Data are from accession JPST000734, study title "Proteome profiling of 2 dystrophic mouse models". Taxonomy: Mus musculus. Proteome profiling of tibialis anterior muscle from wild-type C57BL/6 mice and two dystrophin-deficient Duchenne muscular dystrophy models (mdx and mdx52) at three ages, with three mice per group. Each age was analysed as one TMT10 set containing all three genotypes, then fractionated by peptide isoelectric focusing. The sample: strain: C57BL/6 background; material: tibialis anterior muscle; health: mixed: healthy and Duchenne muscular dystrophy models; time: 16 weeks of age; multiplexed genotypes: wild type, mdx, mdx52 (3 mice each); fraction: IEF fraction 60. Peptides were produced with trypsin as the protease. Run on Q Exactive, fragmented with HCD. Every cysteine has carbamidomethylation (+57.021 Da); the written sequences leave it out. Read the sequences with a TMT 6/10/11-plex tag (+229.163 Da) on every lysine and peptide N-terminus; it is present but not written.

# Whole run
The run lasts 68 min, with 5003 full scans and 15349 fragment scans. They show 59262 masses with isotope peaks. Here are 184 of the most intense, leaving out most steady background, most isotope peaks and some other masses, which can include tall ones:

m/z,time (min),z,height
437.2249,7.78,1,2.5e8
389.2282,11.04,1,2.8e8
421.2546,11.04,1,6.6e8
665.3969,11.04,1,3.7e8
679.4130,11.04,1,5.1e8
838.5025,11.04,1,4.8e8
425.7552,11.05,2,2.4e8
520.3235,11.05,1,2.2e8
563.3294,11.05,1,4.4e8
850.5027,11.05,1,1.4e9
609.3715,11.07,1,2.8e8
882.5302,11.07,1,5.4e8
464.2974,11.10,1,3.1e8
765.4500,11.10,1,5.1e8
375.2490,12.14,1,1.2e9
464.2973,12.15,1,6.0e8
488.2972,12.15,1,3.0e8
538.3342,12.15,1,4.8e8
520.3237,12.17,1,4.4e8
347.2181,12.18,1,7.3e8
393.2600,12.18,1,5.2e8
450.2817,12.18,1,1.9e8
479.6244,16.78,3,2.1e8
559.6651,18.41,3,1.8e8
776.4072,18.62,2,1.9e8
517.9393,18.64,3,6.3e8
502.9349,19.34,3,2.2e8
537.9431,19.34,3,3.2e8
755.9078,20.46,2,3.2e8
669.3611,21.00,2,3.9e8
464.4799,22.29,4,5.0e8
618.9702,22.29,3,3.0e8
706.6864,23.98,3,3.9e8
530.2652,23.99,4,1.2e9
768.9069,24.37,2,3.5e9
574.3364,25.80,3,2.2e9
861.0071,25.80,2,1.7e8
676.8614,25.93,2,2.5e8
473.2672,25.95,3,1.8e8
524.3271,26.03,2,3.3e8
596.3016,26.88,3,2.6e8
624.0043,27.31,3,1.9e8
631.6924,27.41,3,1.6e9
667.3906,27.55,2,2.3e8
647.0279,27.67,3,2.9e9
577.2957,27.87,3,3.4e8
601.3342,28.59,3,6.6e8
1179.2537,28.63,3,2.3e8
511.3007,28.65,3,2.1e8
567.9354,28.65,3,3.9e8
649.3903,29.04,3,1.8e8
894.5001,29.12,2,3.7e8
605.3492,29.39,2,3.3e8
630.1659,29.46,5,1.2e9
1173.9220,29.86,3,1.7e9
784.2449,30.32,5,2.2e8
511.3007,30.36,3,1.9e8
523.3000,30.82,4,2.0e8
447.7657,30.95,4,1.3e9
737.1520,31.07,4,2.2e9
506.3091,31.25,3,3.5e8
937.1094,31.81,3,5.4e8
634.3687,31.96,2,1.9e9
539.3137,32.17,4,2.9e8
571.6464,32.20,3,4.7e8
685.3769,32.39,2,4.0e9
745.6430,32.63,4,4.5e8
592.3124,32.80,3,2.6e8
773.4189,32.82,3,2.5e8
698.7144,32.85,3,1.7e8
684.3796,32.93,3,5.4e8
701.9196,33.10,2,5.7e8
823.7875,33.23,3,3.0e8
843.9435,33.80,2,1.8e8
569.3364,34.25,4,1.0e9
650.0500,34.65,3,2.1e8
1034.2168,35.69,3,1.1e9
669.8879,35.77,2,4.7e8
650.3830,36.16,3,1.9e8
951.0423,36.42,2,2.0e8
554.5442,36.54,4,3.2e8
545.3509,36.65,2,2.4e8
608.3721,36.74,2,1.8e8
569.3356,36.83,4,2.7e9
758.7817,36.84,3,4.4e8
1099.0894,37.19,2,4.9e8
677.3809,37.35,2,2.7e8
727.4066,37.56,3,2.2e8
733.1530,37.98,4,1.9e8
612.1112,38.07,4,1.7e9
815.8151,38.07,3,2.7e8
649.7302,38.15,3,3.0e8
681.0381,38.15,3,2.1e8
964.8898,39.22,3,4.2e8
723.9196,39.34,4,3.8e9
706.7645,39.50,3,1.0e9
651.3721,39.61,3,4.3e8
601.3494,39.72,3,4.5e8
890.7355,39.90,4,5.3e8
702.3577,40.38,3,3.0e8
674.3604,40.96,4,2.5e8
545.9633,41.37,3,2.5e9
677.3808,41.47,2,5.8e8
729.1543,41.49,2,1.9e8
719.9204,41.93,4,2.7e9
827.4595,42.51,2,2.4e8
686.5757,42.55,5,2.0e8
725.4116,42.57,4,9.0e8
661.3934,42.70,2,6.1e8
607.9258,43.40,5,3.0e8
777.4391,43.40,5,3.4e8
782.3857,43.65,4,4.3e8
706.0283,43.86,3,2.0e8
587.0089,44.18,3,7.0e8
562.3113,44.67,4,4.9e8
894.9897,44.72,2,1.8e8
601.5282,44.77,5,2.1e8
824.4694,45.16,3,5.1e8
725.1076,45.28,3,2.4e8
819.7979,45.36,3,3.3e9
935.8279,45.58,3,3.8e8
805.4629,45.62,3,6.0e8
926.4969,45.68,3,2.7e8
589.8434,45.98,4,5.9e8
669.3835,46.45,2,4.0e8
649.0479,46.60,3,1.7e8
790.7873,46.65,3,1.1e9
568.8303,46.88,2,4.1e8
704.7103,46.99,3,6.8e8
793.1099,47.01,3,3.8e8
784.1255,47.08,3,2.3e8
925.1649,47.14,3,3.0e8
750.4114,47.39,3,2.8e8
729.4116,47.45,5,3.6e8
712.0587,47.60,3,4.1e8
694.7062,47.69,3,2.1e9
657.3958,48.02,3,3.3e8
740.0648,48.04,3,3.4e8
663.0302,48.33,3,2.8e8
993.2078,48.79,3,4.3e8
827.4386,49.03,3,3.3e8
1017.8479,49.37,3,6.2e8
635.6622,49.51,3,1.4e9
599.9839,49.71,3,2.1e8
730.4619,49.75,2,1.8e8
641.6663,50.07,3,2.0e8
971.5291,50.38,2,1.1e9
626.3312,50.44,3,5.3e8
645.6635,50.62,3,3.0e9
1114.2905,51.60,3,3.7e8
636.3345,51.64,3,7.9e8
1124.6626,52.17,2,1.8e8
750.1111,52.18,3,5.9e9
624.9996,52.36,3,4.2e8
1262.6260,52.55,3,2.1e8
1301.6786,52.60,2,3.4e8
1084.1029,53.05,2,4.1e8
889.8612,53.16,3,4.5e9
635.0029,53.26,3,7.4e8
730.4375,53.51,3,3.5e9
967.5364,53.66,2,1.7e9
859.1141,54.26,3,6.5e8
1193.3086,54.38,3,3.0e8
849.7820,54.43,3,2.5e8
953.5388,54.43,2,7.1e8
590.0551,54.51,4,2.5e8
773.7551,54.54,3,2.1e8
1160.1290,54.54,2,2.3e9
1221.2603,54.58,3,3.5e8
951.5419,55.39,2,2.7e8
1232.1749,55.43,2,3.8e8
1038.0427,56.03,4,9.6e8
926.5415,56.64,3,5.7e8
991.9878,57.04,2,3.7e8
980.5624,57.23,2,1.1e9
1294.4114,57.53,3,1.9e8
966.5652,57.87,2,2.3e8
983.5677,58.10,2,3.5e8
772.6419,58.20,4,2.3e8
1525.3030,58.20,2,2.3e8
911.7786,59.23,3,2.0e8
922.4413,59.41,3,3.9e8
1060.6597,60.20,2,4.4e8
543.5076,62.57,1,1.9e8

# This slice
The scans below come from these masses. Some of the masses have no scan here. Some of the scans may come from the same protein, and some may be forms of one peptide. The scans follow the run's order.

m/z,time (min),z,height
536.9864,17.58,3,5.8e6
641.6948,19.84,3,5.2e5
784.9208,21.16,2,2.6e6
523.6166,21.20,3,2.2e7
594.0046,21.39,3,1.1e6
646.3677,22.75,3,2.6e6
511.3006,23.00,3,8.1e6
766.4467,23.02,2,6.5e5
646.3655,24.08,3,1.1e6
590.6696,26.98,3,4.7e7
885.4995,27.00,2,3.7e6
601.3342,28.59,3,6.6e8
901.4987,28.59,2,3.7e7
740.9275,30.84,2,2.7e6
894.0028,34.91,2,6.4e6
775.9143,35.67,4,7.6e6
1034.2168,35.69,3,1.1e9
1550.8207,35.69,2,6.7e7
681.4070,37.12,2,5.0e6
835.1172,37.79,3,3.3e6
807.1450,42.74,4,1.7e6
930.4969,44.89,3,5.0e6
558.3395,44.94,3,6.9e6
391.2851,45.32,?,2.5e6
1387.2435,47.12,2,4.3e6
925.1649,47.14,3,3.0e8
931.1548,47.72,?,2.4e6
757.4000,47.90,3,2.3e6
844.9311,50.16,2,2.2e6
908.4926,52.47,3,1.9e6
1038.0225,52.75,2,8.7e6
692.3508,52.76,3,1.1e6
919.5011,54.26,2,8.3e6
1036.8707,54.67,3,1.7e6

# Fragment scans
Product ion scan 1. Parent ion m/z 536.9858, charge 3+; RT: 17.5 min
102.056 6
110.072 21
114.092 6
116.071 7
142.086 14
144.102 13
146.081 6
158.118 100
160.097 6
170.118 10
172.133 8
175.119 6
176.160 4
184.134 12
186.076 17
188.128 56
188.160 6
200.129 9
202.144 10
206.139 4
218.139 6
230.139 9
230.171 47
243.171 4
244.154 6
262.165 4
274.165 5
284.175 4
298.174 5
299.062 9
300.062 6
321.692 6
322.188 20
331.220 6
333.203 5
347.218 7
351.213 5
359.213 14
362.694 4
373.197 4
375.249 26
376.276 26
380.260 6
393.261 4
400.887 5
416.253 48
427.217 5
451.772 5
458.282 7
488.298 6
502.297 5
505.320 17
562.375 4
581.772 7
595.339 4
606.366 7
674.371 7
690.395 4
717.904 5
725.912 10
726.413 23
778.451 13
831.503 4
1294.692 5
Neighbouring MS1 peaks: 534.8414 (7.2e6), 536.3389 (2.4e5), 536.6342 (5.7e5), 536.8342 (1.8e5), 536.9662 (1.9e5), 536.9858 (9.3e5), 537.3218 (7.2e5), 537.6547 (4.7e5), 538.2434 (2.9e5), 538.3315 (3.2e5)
Proposed peptide: EKDATTEK 0.99
Assignments: imm(E) at 102.056; cleaved tag at 230.171; y2-H2O^2 at 244.154; a1 at 331.220; b1 at 359.213; y1 at 376.276; b3^2 at 416.253; b4^2 at 451.772; y2-NH3 at 488.298; b5^2 at 502.297; y2 at 505.320; y3 at 606.366; y4-NH3 at 690.395; y5 at 778.451; b3 at 831.503

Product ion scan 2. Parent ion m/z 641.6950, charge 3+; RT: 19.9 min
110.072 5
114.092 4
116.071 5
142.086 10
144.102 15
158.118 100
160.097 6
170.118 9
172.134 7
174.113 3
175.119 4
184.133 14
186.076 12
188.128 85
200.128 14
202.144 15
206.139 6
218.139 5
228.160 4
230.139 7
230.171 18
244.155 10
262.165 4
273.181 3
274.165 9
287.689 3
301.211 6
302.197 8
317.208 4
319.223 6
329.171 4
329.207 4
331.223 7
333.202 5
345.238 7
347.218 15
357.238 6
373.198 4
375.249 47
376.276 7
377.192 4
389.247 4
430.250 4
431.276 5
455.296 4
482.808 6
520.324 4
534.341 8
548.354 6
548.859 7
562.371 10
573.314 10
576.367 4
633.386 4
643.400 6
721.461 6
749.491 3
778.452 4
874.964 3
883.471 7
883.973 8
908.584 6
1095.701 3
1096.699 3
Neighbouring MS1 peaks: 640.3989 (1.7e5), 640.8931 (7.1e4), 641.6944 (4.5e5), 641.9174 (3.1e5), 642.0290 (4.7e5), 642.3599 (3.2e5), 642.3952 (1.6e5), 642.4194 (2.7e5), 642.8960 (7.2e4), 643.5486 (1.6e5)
Relative to scan 1, this peptide measures about 314.13 Da heavier. Shared peaks include scan 1's y1 and y5. Shifted by that mass, divided by the ion's charge: scan 1's b3^2 to 573.314 (b6^2 here).
Proposed peptide: AENEKDATTEK 0.90
Assignments: cleaved tag at 230.171; y2-H2O^2 at 244.155; b1 at 301.211; y1 at 376.276; b2 at 430.250; b6^2 at 573.314; y5 at 778.452

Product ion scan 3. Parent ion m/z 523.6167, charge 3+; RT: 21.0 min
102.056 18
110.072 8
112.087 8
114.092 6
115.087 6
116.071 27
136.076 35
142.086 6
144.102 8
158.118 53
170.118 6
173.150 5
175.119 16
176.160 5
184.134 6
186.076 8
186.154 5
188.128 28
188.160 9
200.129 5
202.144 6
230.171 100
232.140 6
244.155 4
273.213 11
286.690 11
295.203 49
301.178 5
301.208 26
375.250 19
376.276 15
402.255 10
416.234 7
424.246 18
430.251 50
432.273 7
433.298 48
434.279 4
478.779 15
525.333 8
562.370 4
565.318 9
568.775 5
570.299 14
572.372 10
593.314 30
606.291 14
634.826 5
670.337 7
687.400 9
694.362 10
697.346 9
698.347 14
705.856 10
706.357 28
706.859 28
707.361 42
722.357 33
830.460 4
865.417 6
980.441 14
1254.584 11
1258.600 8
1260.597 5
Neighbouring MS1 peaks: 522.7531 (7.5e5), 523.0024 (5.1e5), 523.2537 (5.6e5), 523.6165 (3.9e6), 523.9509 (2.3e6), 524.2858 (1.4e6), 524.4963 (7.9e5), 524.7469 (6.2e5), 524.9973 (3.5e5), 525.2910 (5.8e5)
Proposed peptide: AEYEE(me)DRGK 0.90
Assignments: imm(E) at 102.056; imm(R-NH3) at 112.087; imm(Y) at 136.076; cleaved tag at 230.171; a1 at 273.213; y3-NH3^2 at 286.690; y3^2 at 295.203; b1 at 301.208; y1 at 376.276; a2 at 402.255; y5^2 at 424.246; b2 at 430.251; y2 at 433.298; a3 at 565.318; b7^2 at 568.775; y7^2 at 570.299; y3-NH3 at 572.372; b3 at 593.314; y8^2 at 634.826; y4-NH3 at 687.400; a4 at 694.362; b4 at 722.357; y5-NH3 at 830.460; b5 at 865.417; b6 at 980.441

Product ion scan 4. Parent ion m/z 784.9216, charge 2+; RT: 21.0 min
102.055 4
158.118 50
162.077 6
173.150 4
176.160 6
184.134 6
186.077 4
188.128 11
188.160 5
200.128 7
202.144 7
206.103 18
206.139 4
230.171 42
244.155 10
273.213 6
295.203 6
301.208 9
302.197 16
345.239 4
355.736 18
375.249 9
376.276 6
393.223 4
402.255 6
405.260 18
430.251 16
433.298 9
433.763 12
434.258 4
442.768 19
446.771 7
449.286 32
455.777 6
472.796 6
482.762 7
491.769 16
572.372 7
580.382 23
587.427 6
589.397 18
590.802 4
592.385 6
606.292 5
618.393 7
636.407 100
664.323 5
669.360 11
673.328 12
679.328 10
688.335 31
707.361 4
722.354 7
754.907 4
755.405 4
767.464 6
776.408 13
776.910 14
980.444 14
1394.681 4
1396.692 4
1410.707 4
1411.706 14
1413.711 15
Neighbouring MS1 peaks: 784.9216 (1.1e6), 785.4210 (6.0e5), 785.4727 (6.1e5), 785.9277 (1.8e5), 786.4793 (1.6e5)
Proposed peptide: AEYEE(me)DRGK 0.30 / AEYEED(me)RGK 0.10
Assignments for the leading candidate: imm(E) at 102.055; cleaved tag at 230.171; a1 at 273.213; b1 at 301.208; y1 at 376.276; a2 at 402.255; b2 at 430.251; y2 at 433.298; y3-NH3 at 572.372; y3 at 589.397; b4 at 722.354; parent-NH3^2 at 776.408; parent-NH3^2 M+1 at 776.910; b6 at 980.444

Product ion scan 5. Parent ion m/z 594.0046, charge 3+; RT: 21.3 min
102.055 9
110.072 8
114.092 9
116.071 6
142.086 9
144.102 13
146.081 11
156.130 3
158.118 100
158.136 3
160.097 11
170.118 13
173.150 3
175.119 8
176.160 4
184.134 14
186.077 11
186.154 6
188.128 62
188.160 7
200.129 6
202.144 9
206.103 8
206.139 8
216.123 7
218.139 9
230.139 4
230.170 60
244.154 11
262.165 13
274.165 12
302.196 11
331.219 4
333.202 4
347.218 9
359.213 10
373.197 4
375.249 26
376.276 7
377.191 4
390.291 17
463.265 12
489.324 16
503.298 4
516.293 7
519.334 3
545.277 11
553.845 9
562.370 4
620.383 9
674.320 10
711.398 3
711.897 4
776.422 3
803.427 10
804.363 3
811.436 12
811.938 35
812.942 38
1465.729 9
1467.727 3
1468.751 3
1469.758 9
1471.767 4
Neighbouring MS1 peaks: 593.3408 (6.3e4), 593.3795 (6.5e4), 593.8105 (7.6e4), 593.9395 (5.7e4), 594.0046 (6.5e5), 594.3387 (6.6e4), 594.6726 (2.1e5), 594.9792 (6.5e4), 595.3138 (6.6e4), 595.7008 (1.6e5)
Proposed peptide: EGEEEKTE(me)K 0.40
Assignments: imm(E) at 102.055; cleaved tag at 230.170; a1 at 331.219; b1 at 359.213; y1 at 376.276; y4^2 at 489.324; y2 at 519.334; b3 at 545.277; y5^2 at 553.845; y3 at 620.383; b4 at 674.320; y8^2 at 711.398; y8^2 M+1 at 711.897

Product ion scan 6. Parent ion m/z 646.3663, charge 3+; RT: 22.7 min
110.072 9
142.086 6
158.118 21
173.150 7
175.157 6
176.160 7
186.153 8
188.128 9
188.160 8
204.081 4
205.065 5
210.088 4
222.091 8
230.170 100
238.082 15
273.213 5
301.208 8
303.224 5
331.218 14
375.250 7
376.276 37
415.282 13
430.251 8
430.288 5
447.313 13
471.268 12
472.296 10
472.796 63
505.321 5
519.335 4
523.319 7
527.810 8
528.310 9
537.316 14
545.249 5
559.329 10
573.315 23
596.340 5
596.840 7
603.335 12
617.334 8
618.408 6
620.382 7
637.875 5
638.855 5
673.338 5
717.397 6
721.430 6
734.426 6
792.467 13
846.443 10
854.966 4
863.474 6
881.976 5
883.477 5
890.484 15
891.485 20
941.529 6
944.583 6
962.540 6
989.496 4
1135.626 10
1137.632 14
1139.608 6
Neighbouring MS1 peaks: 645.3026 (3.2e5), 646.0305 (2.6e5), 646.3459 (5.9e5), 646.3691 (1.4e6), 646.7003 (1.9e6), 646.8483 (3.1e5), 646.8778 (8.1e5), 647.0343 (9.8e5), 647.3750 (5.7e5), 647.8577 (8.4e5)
Relative to scan 2, the neutral mass is about 14.01 Da heavier. Shared peaks include that scan's b1, b2, b6^2 and y1. Moved by the same mass: that scan's y5 to 792.467.
Proposed peptide: AENEKDATTE(me)K 0.90
Assignments: cleaved tag at 230.170; a1 at 273.213; b1 at 301.208; y1 at 376.276; b2 at 430.251; y2 at 519.335; b6^2 at 573.315; y3 at 620.382; b4 at 673.338; y4 at 721.430; y5 at 792.467

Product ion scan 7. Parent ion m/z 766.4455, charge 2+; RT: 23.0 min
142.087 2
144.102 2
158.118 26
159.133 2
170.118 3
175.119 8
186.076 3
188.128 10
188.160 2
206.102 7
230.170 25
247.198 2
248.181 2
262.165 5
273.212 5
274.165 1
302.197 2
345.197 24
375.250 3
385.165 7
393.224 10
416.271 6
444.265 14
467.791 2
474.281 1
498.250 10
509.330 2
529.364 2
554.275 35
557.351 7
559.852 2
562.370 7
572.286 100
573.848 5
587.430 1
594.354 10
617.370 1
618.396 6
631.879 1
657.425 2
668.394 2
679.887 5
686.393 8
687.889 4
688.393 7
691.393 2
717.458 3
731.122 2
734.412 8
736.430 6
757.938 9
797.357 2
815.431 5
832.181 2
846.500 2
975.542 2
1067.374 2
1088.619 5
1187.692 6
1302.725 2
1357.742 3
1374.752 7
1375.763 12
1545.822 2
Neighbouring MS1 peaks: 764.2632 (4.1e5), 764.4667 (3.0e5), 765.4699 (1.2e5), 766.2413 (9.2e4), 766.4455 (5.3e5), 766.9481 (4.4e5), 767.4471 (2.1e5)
Proposed peptide: DVIEEQGKR 0.99
Assignments: y1 at 175.119; cleaved tag at 230.170; b1 at 345.197; a2 at 416.271; b2 at 444.265; b3 at 557.351; y8^2 at 594.354; b4 at 686.393; y4 at 717.458; parent-NH3^2 at 757.938; b5 at 815.431; y5 at 846.500; y6 at 975.542; y7 at 1088.619; y8 at 1187.692

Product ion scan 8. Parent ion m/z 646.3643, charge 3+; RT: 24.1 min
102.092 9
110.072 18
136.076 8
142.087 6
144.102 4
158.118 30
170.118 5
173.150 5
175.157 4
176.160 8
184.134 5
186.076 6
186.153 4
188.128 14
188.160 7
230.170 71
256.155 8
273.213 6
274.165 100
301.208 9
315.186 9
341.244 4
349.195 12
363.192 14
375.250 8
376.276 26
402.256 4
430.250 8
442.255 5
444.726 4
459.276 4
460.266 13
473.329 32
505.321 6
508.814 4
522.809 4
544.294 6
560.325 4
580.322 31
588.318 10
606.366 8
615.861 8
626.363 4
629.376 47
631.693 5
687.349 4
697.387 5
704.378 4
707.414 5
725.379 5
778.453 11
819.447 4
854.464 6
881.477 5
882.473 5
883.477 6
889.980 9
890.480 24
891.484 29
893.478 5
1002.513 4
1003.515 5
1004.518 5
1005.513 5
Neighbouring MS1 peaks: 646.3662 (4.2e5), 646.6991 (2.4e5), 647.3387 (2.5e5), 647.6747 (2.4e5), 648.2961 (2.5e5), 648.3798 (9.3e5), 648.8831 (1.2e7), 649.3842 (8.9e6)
The same precursor as scan 6. A modification may sit on another residue here, which would move the fragments between the two sites. Recurring here: that scan's b1, b2 and y1.
Proposed peptide: AENE(me)KDATTEK 0.90
Assignments: cleaved tag at 230.170; a1 at 273.213; b1 at 301.208; y1 at 376.276; a2 at 402.256; b2 at 430.250; y2 at 505.321; b5^2 at 522.809; b3 at 544.294; b6^2 at 580.322; y3 at 606.366; b4 at 687.349; y4 at 707.414; y5 at 778.453; y6 at 893.478

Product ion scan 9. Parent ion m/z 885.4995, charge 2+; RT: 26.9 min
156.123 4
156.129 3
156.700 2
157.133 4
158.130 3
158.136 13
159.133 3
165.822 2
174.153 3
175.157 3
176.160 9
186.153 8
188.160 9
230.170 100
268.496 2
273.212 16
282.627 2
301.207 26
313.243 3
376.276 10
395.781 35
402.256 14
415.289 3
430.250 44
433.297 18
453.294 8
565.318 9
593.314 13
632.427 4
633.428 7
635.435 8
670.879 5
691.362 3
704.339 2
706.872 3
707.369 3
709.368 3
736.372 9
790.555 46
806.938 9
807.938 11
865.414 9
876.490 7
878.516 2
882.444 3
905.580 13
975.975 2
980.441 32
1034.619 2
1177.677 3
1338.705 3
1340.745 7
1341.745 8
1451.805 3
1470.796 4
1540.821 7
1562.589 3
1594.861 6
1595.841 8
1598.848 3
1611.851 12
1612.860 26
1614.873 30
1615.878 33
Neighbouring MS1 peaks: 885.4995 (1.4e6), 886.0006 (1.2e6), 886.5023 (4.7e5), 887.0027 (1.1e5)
Proposed peptide: AEYE(me)EDKGK 0.90
Assignments: cleaved tag at 230.170; a1 at 273.212; b1 at 301.207; y1 at 376.276; a2 at 402.256; y2-H2O at 415.289; b2 at 430.250; y2 at 433.297; y4^2 at 453.294; a3 at 565.318; b3 at 593.314; y7^2 at 670.879; b4 at 736.372; y3 at 790.555; b5 at 865.414; parent-H2O^2 at 876.490; y4 at 905.580; b6 at 980.441; y5 at 1034.619; y6 at 1177.677; y7 at 1340.745; y7 M+1 at 1341.745

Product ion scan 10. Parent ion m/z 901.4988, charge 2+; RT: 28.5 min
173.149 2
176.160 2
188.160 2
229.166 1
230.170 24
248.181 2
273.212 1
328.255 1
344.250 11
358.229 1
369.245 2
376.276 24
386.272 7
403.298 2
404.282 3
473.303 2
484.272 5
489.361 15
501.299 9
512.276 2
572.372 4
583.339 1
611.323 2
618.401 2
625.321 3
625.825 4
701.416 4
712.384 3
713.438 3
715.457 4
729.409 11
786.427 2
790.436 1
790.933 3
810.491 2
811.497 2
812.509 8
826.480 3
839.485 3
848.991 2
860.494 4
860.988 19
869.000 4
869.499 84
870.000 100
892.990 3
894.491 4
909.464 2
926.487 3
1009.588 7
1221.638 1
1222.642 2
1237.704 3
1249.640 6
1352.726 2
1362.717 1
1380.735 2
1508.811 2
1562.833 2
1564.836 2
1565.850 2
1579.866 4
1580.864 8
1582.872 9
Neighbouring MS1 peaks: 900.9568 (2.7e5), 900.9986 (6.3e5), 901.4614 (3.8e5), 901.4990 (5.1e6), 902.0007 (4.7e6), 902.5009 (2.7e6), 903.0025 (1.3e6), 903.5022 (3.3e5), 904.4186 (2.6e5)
Proposed peptide: RDVEGM(ox)GPPEIK 0.99
Assignments: cleaved tag at 230.170; y1 at 376.276; b1 at 386.272; a2 at 473.303; b2-NH3 at 484.272; y2 at 489.361; b2 at 501.299; a3 at 572.372; b3-NH3 at 583.339; y3 at 618.401; a4 at 701.416; b4-NH3 at 712.384; y4 at 715.457; b4 at 729.409; b5 at 786.427; y5 at 812.509; parent-CH4SO^2 at 869.499; parent-CH4SO^2 M+1 at 870.000; parent-NH3^2 at 892.990; b7-CH4SO at 926.487; y8-CH4SO at 1009.588; y10-CH4SO at 1237.704; b10-CH4SO at 1249.640; y11-CH4SO at 1352.726; b11-CH4SO at 1362.717

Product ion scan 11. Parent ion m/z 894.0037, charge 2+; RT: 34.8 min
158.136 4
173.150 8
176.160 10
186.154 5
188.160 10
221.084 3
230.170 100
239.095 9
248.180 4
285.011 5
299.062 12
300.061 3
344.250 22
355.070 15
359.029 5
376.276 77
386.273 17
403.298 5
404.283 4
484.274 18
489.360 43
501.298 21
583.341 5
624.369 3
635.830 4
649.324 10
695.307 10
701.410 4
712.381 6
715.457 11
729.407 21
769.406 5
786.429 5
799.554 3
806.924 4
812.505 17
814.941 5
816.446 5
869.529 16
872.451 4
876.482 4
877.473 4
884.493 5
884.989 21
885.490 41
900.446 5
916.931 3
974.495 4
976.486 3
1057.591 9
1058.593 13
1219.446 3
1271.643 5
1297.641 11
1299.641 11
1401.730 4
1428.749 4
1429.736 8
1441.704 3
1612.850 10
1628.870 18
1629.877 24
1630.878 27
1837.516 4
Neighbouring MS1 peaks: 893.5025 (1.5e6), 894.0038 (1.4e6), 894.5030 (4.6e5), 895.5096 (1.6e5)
Proposed peptide: RDVEGMGPPEIK via the M+1 peak 0.99
Assignments: cleaved tag at 230.170; y1 at 376.276; b1 at 386.273; b2-NH3 at 484.274; y2 at 489.360; b2 at 501.298; b3-NH3 at 583.341; b10^2 at 649.324; a4 at 701.410; b4-NH3 at 712.381; y4 at 715.457; b4 at 729.407; b5-NH3 at 769.406; b5 at 786.429; y5 at 812.505; y6 at 869.529; parent-H2O^2 at 884.493; parent-NH3^2 at 884.989; parent-NH3^2 M+1 at 885.490; b6-NH3 at 900.446; b7 at 974.495; y8 at 1057.591; y8 M+1 at 1058.593; b10 at 1297.641

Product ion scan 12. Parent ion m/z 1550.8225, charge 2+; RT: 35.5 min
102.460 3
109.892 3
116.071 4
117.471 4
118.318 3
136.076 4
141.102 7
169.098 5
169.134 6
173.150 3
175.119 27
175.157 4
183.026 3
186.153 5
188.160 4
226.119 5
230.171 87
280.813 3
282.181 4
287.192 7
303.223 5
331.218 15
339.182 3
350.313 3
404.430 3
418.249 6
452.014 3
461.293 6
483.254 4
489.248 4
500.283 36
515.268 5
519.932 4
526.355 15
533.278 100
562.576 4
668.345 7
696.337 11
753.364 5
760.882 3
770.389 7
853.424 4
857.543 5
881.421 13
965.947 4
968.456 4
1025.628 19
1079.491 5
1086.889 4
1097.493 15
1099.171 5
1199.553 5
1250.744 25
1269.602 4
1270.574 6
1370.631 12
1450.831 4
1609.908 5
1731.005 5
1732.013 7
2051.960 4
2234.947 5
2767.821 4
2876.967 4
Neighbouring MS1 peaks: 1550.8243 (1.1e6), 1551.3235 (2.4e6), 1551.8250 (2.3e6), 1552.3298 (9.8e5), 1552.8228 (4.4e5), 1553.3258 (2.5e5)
Proposed peptide: TSDYGQSETATPALAQPQPAKPVER 0.99
Assignments: imm(Y) at 136.076; int PA-CO at 141.102; int PA at 169.098; y1 at 175.119; int QP at 226.119; cleaved tag at 230.171; int PAL at 282.181; a1 at 303.223; b1 at 331.218; b2 at 418.249; y4-NH3 at 483.254; y4 at 500.283; b3-H2O at 515.268; int PAK at 526.355; b3 at 533.278; a4 at 668.345; b4 at 696.337; b5 at 753.364; a6 at 853.424; y5 at 857.543; b6 at 881.421; b7 at 968.456; y7 at 1025.628; b8-H2O at 1079.491; b8 at 1097.493; y9 at 1250.744; b11 at 1370.631; y14 at 1731.005; y14 M+1 at 1732.013

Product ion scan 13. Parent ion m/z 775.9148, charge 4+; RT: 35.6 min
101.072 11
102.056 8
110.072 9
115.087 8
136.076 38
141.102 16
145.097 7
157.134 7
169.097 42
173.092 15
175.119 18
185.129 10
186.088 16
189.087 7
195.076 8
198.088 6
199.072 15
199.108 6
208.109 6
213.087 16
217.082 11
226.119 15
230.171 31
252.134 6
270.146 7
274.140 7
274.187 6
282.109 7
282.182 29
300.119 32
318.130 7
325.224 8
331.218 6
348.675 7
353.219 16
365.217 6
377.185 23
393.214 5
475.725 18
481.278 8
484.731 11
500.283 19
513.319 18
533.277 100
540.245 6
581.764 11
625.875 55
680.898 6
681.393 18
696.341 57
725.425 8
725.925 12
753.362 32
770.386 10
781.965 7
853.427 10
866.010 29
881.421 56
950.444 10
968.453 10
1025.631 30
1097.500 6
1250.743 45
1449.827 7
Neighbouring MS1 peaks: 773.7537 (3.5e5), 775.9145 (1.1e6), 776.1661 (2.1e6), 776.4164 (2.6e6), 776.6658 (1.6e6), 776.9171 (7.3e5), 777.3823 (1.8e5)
Same neutral mass as scan 12, in a different charge state and at about the same time. Recurring here: scan 12's b5, b6, b7, b8, y1, y4, y7 and y9.
Proposed peptide: TSDYGQSETATPALAQPQPAKPVER 0.99
Assignments: imm(Q) at 101.072; imm(E) at 102.056; imm(Y) at 136.076; int PA-CO at 141.102; int TA-CO at 145.097; int AL-CO at 157.134; int PA at 169.097; int TA at 173.092; y1 at 175.119; int AL at 185.129; int GQ at 186.088; int SE-CO at 189.087; int SE-H2O at 199.072; int TP at 199.108; int SE at 217.082; int QP at 226.119; cleaved tag at 230.171; int ATP-H2O at 252.134; int ATP at 270.146; int TAT at 274.140; int PAL at 282.182; int SET-H2O at 300.119; int SET at 318.130; b1 at 331.218; int PALA at 353.219; int PALAQ at 481.278; y4 at 500.283; y7^2 at 513.319; b3 at 533.277; y9^2 at 625.875; y10-H2O^2 at 680.898; y10-NH3^2 at 681.393; b4 at 696.341; y11^2 at 725.425; y11^2 M+1 at 725.925; b5 at 753.362; y12^2 at 781.965; a6 at 853.427; y14^2 at 866.010; b6 at 881.421; b7-H2O at 950.444; b7 at 968.453; y7 at 1025.631; b8 at 1097.500; y9 at 1250.743; y11 at 1449.827

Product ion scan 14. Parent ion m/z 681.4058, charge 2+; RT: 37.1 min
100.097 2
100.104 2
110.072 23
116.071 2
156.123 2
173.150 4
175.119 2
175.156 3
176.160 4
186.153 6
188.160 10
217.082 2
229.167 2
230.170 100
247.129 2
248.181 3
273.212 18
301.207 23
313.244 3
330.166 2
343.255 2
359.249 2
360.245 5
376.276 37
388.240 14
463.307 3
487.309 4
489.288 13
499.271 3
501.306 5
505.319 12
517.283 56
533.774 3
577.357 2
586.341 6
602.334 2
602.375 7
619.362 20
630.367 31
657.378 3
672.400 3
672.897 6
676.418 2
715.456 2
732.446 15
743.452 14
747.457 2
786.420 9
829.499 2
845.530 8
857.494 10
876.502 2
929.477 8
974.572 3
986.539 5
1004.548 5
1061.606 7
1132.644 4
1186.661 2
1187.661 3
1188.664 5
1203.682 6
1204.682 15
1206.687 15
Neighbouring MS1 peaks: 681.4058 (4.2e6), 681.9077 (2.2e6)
Proposed peptide: ASEILNEK 0.99
Assignments: int SE at 217.082; cleaved tag at 230.170; a1 at 273.212; b1 at 301.207; int SEI at 330.166; y1-NH3 at 359.249; a2 at 360.245; y1 at 376.276; b2 at 388.240; y2-H2O at 487.309; a3 at 489.288; b3-H2O at 499.271; y2 at 505.319; b3 at 517.283; y3-NH3 at 602.334; a4 at 602.375; y3 at 619.362; b4 at 630.367; parent-H2O^2 at 672.400; parent-NH3^2 at 672.897; a5 at 715.456; y4 at 732.446; b5 at 743.452; a6 at 829.499; y5 at 845.530; b6 at 857.494; y6 at 974.572; b7 at 986.539; y7 at 1061.606

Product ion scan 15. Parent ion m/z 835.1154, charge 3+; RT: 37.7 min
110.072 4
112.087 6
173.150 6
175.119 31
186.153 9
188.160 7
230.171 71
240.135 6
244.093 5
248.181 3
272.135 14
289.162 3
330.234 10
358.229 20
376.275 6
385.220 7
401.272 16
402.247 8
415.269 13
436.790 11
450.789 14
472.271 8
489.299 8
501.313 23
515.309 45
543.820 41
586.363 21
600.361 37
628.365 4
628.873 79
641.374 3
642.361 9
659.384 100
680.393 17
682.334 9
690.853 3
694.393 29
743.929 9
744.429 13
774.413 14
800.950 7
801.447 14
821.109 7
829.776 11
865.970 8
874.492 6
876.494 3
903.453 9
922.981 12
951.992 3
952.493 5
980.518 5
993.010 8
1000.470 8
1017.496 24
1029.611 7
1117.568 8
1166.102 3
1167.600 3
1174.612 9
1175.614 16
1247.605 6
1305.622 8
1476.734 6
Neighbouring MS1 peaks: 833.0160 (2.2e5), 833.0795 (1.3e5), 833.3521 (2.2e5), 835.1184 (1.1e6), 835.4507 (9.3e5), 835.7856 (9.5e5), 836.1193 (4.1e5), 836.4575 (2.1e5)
Proposed peptide: QNKAEGLGMVNEDGTVINR 0.99
Assignments: imm(R-NH3) at 112.087; y1 at 175.119; cleaved tag at 230.171; int NE at 244.093; y2-NH3 at 272.135; y2 at 289.162; a1 at 330.234; b1 at 358.229; y3-NH3 at 385.220; y3 at 402.247; b3^2 at 415.269; b4^2 at 450.789; b2 at 472.271; y4 at 501.313; b5^2 at 515.309; b6^2 at 543.820; b7^2 at 600.361; b8^2 at 628.873; y6-H2O at 641.374; y6-NH3 at 642.361; y6 at 659.384; b9^2 at 694.393; b10^2 at 743.929; b10^2 M+1 at 744.429; y7 at 774.413; b11^2 at 800.950; y8 at 903.453; b13^2 at 922.981; b15-H2O^2 at 993.010; y9-NH3 at 1000.470; y9 at 1017.496; b5 at 1029.611; y11 at 1247.605

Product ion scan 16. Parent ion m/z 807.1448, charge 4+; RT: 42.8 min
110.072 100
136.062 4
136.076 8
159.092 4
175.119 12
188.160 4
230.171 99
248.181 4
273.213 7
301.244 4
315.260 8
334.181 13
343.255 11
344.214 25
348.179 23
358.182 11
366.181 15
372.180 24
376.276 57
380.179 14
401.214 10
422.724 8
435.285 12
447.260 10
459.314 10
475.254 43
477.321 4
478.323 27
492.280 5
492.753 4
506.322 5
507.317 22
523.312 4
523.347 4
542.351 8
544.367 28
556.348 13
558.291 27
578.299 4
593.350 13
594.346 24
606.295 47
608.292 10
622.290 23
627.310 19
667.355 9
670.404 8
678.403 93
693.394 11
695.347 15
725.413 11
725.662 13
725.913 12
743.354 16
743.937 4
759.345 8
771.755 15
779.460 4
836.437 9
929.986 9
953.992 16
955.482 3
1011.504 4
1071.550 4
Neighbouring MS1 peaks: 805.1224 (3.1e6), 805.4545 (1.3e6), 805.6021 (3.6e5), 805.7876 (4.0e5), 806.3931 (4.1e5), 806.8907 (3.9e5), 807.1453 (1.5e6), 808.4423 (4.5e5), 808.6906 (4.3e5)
Proposed peptide: NMM(ox)HIQSDN(deam)AYKEDYNTWMK via the M+2 peak 0.85
Assignments: imm(H) at 110.072; imm(Y) at 136.076; imm(W) at 159.092; cleaved tag at 230.171; b1 at 344.214; y1 at 376.276; b4^2 at 380.179; a2 at 447.260; b2 at 475.254; y2 at 507.317; b3-CH4SO at 558.291; b3 at 622.290; y3 at 693.394; b4-CH4SO at 695.347; b4 at 759.345; y11^2 at 953.992; y12^2 at 1011.504; y6 at 1071.550

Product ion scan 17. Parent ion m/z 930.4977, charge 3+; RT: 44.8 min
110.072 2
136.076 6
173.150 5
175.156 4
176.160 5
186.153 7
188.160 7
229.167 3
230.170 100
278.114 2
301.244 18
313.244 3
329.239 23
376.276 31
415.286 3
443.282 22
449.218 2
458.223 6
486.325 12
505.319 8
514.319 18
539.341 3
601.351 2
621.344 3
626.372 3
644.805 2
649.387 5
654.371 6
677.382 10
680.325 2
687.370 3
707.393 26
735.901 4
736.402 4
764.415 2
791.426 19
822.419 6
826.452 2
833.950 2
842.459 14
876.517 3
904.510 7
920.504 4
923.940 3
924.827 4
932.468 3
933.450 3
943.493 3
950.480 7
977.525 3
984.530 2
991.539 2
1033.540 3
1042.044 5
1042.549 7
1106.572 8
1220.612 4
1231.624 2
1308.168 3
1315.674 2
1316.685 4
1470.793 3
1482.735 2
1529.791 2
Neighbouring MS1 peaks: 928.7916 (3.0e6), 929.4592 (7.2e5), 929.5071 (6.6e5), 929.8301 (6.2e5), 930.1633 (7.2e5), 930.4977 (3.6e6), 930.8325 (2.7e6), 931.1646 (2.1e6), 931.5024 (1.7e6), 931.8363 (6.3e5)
Proposed peptide: VNAYNLSDNVYKQDW(ox)EK 0.90
Assignments: imm(Y) at 136.076; cleaved tag at 230.170; int YN at 278.114; a1 at 301.244; b1 at 329.239; y1 at 376.276; a2 at 415.286; b2 at 443.282; a3 at 486.325; y2 at 505.319; b3 at 514.319; int KQD at 601.351; a4 at 649.387; y6^2 at 654.371; b4 at 677.382; y3 at 707.393; y7^2 at 735.901; y7^2 M+1 at 736.402; int YKQD at 764.415; b5 at 791.426; y4 at 822.419; y9-NH3^2 at 833.950; y9^2 at 842.459; a6 at 876.517; b6 at 904.510; b12^2 at 920.504; parent-NH3^3 at 924.827; y5-H2O at 932.468; y5-NH3 at 933.450; y11^2 at 943.493; y5 at 950.480; b13^2 at 984.530; b7 at 991.539; b14-NH3^2 at 1033.540; b14^2 at 1042.044; b14^2 M+1 at 1042.549; b8 at 1106.572; b9 at 1220.612; y7 at 1470.793; b11 at 1482.735

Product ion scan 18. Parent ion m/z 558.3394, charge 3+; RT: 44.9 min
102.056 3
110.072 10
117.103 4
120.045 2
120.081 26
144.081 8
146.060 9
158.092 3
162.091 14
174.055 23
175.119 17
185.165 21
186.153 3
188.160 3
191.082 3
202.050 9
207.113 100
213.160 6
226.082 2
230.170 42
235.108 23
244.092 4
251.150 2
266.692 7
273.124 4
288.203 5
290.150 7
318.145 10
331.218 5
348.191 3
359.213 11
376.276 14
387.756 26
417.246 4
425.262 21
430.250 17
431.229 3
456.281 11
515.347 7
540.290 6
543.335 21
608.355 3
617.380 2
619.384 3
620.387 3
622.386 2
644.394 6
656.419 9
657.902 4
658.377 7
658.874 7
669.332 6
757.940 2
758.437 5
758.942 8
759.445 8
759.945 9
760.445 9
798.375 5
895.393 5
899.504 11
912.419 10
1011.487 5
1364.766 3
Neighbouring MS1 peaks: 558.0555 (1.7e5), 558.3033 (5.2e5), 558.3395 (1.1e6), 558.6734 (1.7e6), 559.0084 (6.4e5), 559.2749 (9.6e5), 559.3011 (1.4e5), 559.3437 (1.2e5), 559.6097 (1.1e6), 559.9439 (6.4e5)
Proposed peptide: EALIQDLERK 0.99
Assignments: imm(E) at 102.056; cleaved tag at 230.170; y2^2 at 266.692; y3^2 at 331.218; b1 at 359.213; y1 at 376.276; y4^2 at 387.756; b2 at 430.250; b3 at 543.335; y8^2 at 622.386; y3-NH3 at 644.394; b4 at 656.419; y9^2 at 657.902; b6 at 899.504

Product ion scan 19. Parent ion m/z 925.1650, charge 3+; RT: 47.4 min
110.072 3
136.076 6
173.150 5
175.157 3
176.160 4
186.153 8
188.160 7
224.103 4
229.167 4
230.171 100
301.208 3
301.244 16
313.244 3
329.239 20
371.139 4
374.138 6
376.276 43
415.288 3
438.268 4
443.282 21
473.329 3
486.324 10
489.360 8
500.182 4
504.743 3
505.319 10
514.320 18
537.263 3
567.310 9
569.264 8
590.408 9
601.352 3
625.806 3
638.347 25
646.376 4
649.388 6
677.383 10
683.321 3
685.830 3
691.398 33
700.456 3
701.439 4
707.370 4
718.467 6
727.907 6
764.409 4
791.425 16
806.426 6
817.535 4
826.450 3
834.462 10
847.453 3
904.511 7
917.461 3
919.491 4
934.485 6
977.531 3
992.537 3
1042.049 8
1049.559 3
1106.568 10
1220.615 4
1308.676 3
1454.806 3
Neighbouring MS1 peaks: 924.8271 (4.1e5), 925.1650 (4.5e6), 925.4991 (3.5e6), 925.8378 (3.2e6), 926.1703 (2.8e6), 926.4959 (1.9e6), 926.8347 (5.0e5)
Relative to scan 17, the neutral mass is about 16.00 Da lighter. Recurring here: that scan's b4, b5, b6, b8, b9, b14^2, y1 and y2. Shifted by that mass, divided by the ion's charge: that scan's y3 to 691.398, y4 to 806.426, y5 to 934.485, y6^2 to 646.376, y7 to 1454.806.
Proposed peptide: VNAYNLSDNVYKQDWEK 0.99
Assignments: imm(Y) at 136.076; cleaved tag at 230.171; a1 at 301.244; b1 at 329.239; y1 at 376.276; a2 at 415.288; b2 at 443.282; a3 at 486.324; y2 at 505.319; b3 at 514.320; int KQD at 601.352; y6^2 at 646.376; a4 at 649.388; b4 at 677.383; y3 at 691.398; y7^2 at 727.907; b5 at 791.425; y4 at 806.426; y9^2 at 834.462; b6 at 904.511; y5-NH3 at 917.461; parent-NH3^3 at 919.491; y5 at 934.485; b14^2 at 1042.049; b8 at 1106.568; b9 at 1220.615; y7 at 1454.806

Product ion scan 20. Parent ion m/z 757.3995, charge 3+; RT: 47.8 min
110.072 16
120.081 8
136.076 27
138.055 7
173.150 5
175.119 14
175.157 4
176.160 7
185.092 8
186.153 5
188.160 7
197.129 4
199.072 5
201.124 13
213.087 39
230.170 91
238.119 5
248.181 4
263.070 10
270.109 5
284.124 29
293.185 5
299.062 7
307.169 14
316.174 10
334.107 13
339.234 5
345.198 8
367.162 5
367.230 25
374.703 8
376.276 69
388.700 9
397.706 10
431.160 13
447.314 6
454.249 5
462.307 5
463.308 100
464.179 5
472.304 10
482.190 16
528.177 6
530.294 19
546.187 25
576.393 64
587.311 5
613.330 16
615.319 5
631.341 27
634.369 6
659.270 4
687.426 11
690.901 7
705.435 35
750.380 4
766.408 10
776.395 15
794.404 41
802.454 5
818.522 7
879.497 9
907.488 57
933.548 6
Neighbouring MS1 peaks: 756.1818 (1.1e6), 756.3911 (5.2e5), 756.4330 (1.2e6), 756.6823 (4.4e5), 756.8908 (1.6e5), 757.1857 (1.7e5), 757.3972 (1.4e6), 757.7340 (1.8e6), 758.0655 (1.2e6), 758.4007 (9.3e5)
Proposed peptide: HYTYLPDAM(ox)DLELSK 0.90 / HYTYLP(ox)DAMDLELSK 0.10
Assignments for the leading candidate: imm(H) at 110.072; imm(Y) at 136.076; int PD-CO at 185.092; int LS at 201.124; int PD at 213.087; cleaved tag at 230.170; int M(ox)D at 263.070; int PDA at 284.124; b3-H2O^2 at 307.169; b3^2 at 316.174; int DAM(ox) at 334.107; a1 at 339.234; b1 at 367.230; y1 at 376.276; b4-H2O^2 at 388.700; b4^2 at 397.706; int PDAM(ox) at 431.160; b5^2 at 454.249; y2 at 463.308; b2 at 530.294; int PDAM(ox)D at 546.187; y3 at 576.393; b3-H2O at 613.330; b3 at 631.341; int PDAM(ox)DL at 659.270; y4-H2O at 687.426; y4 at 705.435; a4 at 766.408; b4-H2O at 776.395; b4 at 794.404; y5 at 818.522; a5 at 879.497; b5 at 907.488; y6 at 933.548

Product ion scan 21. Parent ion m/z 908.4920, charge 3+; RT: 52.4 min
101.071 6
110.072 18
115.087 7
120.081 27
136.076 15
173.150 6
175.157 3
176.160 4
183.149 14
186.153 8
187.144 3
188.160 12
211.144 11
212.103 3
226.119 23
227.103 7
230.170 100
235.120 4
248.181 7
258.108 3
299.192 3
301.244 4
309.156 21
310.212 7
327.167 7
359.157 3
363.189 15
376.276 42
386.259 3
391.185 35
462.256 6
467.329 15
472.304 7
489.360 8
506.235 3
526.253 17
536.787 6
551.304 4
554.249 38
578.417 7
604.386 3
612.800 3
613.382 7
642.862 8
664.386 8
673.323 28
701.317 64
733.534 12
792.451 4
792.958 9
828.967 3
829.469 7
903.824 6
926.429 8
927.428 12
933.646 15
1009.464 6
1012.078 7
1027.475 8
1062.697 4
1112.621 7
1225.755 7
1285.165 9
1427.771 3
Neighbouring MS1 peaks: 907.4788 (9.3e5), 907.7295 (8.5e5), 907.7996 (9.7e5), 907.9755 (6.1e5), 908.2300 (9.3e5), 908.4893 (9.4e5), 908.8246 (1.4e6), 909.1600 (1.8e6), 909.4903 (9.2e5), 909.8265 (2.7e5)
Proposed peptide: CYFPQ(deam)TITQEYESIKK 0.65
Assignments: imm(Q) at 101.071; imm(F) at 120.081; imm(Y) at 136.076; cleaved tag at 230.170; int TQE at 359.157; y1 at 376.276; y4^2 at 467.329; y6^2 at 613.382; y2 at 733.534; y9^2 at 792.451; b5 at 926.429; y4 at 933.646; b6-H2O at 1009.464; b6 at 1027.475; y5 at 1062.697; y6 at 1225.755

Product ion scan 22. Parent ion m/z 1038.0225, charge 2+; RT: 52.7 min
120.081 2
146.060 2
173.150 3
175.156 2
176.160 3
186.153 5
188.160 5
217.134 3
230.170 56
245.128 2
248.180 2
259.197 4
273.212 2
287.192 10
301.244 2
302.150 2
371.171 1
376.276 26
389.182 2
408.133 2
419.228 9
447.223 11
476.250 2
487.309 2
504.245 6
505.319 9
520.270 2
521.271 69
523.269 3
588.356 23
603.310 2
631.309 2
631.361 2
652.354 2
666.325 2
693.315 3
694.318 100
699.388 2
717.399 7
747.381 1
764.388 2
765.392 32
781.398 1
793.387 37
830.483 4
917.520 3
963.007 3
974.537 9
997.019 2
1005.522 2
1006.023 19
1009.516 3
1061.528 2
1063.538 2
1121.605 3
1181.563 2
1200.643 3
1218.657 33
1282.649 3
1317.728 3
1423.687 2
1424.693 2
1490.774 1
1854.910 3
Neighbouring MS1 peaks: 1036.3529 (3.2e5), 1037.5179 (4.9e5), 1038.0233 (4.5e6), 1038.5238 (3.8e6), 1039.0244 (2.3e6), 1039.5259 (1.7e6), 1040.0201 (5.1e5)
Proposed peptide: GCGW(kyn)VPFGSLEM(ox)EK 0.90
Assignments: imm(F) at 120.081; int PF-CO at 217.134; cleaved tag at 230.170; int PF at 245.128; a1 at 259.197; b1 at 287.192; int PFG at 302.150; y1 at 376.276; int PFGS at 389.182; int CGW(kyn) at 408.133; a2 at 419.228; b2 at 447.223; a3 at 476.250; y2-H2O at 487.309; b3 at 504.245; y2 at 505.319; y3-CH4SO at 588.356; int PFGSLE at 631.309; y3 at 652.354; a4 at 666.325; b4 at 694.318; y4-CH4SO at 717.399; a5 at 765.392; y4 at 781.398; b5 at 793.387; y5-CH4SO at 830.483; y6-CH4SO at 917.520; y7-CH4SO at 974.537; parent-CH4SO^2 at 1006.023; y8-CH4SO at 1121.605; b9 at 1181.563; y9-CH4SO at 1218.657; y9 at 1282.649; y10-CH4SO at 1317.728; b11 at 1423.687; b11 M+1 at 1424.693

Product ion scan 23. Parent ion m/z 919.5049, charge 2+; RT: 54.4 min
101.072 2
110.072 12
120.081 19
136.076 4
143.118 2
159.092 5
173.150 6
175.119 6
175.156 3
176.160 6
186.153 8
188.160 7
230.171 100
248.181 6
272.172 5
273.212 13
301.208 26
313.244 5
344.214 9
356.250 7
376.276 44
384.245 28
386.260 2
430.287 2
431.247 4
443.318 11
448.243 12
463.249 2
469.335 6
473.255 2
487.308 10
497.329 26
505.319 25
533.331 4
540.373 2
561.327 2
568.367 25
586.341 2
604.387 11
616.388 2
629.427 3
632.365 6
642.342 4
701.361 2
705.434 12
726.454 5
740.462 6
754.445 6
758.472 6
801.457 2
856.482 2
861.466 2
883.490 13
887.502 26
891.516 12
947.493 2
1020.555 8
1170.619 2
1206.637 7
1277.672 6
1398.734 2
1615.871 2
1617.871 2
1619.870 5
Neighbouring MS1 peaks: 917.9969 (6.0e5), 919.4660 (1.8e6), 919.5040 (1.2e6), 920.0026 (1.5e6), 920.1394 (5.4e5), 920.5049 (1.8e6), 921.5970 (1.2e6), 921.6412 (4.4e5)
Proposed peptide: AM(ox)IAWEWTVEK 0.99
Assignments: imm(W) at 159.092; cleaved tag at 230.171; a1 at 273.212; b1 at 301.208; y1 at 376.276; b2-CH4SO at 384.245; b2 at 448.243; y2-H2O at 487.308; b3-CH4SO at 497.329; y2 at 505.319; a3 at 533.331; b3 at 561.327; b4-CH4SO at 568.367; y3 at 604.387; b4 at 632.365; y4 at 705.434; b5-CH4SO at 754.445; b6-CH4SO at 883.490; parent-CH4SO^2 at 887.502; y5 at 891.516; b6 at 947.493; y6 at 1020.555; b8-CH4SO at 1170.619; y7 at 1206.637; y8 at 1277.672; b10-CH4SO at 1398.734

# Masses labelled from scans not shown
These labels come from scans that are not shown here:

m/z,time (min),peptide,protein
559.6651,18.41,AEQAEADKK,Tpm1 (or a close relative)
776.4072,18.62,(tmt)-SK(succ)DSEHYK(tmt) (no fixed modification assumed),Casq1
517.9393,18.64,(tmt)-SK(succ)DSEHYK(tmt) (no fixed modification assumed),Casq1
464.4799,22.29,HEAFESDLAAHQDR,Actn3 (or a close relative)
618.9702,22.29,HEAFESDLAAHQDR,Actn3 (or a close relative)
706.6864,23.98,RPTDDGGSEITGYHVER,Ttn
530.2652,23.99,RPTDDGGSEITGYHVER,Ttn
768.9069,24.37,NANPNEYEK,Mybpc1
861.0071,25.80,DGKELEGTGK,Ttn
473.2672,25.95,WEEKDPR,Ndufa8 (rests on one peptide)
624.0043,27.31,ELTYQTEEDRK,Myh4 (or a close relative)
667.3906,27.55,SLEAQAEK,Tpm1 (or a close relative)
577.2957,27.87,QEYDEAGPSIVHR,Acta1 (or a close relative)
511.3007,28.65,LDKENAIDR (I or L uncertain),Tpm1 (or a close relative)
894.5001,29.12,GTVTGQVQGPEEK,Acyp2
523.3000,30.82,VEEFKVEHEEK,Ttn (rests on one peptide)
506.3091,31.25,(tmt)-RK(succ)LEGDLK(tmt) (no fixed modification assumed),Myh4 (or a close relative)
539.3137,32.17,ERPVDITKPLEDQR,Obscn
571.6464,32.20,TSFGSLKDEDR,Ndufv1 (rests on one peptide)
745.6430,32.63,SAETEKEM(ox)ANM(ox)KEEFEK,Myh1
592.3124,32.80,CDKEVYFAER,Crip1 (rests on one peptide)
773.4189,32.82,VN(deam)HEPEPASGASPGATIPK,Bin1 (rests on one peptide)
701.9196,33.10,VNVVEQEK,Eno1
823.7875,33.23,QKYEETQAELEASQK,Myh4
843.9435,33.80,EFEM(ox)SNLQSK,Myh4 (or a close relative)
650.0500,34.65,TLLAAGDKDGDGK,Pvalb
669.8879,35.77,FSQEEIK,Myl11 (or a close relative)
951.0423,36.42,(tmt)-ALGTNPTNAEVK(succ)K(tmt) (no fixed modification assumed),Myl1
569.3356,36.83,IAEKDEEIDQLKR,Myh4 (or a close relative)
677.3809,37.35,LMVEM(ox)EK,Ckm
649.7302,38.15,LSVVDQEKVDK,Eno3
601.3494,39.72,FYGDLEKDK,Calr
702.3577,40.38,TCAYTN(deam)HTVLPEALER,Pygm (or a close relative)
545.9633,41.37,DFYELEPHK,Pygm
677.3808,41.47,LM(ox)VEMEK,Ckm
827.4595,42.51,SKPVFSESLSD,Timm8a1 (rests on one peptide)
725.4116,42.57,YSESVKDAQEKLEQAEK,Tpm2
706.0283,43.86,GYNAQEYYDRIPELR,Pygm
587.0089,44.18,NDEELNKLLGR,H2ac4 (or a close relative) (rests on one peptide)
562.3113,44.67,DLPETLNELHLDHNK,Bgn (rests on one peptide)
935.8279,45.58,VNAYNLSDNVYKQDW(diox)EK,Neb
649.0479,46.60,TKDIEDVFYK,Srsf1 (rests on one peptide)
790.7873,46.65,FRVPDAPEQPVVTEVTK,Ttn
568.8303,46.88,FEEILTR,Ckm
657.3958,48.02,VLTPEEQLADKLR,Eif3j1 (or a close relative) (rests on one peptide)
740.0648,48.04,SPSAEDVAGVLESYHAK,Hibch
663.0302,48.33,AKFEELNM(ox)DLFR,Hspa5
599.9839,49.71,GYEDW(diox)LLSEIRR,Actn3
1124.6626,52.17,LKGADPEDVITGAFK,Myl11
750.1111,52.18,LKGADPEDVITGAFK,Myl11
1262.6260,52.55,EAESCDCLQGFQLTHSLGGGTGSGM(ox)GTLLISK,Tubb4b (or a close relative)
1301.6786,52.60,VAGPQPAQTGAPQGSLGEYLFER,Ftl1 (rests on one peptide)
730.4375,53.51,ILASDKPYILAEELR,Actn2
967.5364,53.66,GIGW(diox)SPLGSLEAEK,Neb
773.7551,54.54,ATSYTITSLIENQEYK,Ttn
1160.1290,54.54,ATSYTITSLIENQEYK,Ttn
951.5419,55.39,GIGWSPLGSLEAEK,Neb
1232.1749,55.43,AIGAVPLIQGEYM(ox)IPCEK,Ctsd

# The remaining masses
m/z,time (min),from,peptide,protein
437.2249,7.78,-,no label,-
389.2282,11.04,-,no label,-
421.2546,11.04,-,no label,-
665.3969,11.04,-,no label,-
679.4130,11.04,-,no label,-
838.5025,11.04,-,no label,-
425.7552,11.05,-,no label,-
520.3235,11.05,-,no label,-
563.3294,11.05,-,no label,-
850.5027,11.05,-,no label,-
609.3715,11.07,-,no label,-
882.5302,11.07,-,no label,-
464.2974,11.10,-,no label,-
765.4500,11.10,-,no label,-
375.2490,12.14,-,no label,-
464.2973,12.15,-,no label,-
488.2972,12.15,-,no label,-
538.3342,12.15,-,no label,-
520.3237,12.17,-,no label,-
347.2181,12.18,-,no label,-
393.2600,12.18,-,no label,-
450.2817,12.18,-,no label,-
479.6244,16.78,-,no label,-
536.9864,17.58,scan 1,EKDATTEK,Ryr1
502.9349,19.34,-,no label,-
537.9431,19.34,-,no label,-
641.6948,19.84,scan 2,AENEKDATTEK,Ryr1
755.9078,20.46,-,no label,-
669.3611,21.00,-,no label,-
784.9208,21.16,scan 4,AEYEE(me)DRGK (only a guess),"Neb, if the peptide is right"
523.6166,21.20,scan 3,AEYEE(me)DRGK,Neb
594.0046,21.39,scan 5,EGEEEKTE(me)K (only a guess),"Ryr1, if the peptide is right"
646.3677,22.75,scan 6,AENEKDATTE(me)K,Ryr1
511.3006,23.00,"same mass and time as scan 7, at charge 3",DVIEEQGKR,Ryr1
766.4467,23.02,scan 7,DVIEEQGKR,Ryr1
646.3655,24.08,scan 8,AENE(me)KDATTEK,Ryr1
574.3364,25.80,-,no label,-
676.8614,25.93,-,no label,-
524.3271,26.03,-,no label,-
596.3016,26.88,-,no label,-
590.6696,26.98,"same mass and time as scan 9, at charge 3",AEYE(me)EDKGK,Neb
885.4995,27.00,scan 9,AEYE(me)EDKGK,Neb
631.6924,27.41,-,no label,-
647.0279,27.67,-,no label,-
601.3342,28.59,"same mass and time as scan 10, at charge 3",RDVEGM(ox)GPPEIK,Ryr1
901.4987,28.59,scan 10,RDVEGM(ox)GPPEIK,Ryr1
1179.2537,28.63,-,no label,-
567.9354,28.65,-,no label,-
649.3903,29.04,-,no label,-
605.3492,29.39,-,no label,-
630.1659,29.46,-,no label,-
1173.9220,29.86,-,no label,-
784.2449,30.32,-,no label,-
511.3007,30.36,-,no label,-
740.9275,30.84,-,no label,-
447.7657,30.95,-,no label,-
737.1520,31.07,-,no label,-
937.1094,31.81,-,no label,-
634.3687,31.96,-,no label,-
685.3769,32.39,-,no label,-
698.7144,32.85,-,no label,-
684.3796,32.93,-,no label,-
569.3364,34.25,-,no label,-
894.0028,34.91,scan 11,RDVEGMGPPEIK via the M+1 peak,Ryr1
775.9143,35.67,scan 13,TSDYGQSETATPALAQPQPAKPVER,Neb
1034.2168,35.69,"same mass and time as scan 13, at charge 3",TSDYGQSETATPALAQPQPAKPVER,Neb
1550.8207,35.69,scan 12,TSDYGQSETATPALAQPQPAKPVER,Neb
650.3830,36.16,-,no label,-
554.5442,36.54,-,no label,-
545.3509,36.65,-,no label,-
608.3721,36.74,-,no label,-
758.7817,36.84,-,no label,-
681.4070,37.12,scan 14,ASEILNEK,Neb
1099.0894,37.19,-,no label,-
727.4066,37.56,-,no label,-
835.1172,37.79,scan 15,QNKAEGLGMVNEDGTVINR,Ryr1
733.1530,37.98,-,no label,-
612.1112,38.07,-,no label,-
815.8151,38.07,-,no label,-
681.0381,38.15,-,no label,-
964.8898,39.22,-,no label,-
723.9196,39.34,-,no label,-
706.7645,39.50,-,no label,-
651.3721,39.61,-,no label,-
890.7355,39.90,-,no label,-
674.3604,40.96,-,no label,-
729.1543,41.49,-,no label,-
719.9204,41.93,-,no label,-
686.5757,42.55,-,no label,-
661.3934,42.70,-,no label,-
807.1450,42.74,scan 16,NMM(ox)HIQSDN(deam)AYKEDYNTWMK via the M+2 peak,Neb
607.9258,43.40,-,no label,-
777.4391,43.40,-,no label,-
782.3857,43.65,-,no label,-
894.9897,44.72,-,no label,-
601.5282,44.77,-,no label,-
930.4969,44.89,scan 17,VNAYNLSDNVYKQDW(ox)EK,Neb
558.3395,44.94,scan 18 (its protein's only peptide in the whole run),EALIQDLERK,Myot (rests on one peptide)
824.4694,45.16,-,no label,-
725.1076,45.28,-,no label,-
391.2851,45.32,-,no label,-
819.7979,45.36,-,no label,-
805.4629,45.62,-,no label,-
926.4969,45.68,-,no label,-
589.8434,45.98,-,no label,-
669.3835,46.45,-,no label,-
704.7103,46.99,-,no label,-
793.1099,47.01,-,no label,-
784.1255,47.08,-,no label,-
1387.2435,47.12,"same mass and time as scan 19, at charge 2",VNAYNLSDNVYKQDWEK,Neb
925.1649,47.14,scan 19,VNAYNLSDNVYKQDWEK,Neb
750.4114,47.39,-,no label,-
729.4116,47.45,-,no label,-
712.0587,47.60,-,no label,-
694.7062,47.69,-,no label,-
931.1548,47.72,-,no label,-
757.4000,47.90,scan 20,HYTYLPDAM(ox)DLELSK (site uncertain),Neb
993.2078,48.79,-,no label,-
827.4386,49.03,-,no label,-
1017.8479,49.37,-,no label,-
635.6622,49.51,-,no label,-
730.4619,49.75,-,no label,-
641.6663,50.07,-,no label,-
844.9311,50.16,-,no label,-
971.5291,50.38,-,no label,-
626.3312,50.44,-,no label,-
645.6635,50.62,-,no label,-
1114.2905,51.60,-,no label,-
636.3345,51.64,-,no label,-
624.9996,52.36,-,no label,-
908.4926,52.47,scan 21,CYFPQ(deam)TITQEYESIKK (uncertain),"Neb, if the peptide is right"
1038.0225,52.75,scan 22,GCGW(kyn)VPFGSLEM(ox)EK,Neb
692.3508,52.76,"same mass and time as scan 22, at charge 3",GCGW(kyn)VPFGSLEM(ox)EK,Neb
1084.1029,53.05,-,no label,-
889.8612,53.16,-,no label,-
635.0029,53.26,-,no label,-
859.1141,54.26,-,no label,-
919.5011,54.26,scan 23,AM(ox)IAWEWTVEK,Ryr1
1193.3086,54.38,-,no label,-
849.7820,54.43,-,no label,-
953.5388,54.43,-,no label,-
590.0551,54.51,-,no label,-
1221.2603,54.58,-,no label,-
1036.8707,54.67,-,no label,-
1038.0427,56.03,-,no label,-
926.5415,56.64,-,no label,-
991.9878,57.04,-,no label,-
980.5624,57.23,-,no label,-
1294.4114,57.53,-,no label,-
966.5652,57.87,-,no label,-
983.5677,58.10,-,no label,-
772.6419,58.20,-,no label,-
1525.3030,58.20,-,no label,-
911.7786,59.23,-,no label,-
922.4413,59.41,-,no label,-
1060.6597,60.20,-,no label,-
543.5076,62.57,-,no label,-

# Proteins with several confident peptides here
- Scans 1, 2, 6, 7, 8, 10, 11, 15 and 23: 6 peptides of Ryanodine receptor 1 (Ryr1, E9PZQ0). These scans cover residues 330-341, 1374-1384, 2816-2826, 3853-3871 and 3944-3952 of its 5035 residues. Scan 5 may belong here too.
- Scans 3, 9, 12, 13, 14, 16, 17, 19, 20 and 22: 8 peptides of Nebulin (Neb, A0A571BF58). These scans cover residues 39-63, 455-463, 546-562, 702-710, 953-966, 970-977 and 1162-1196 of its 7523 residues. Scans 4 and 21 may belong here too.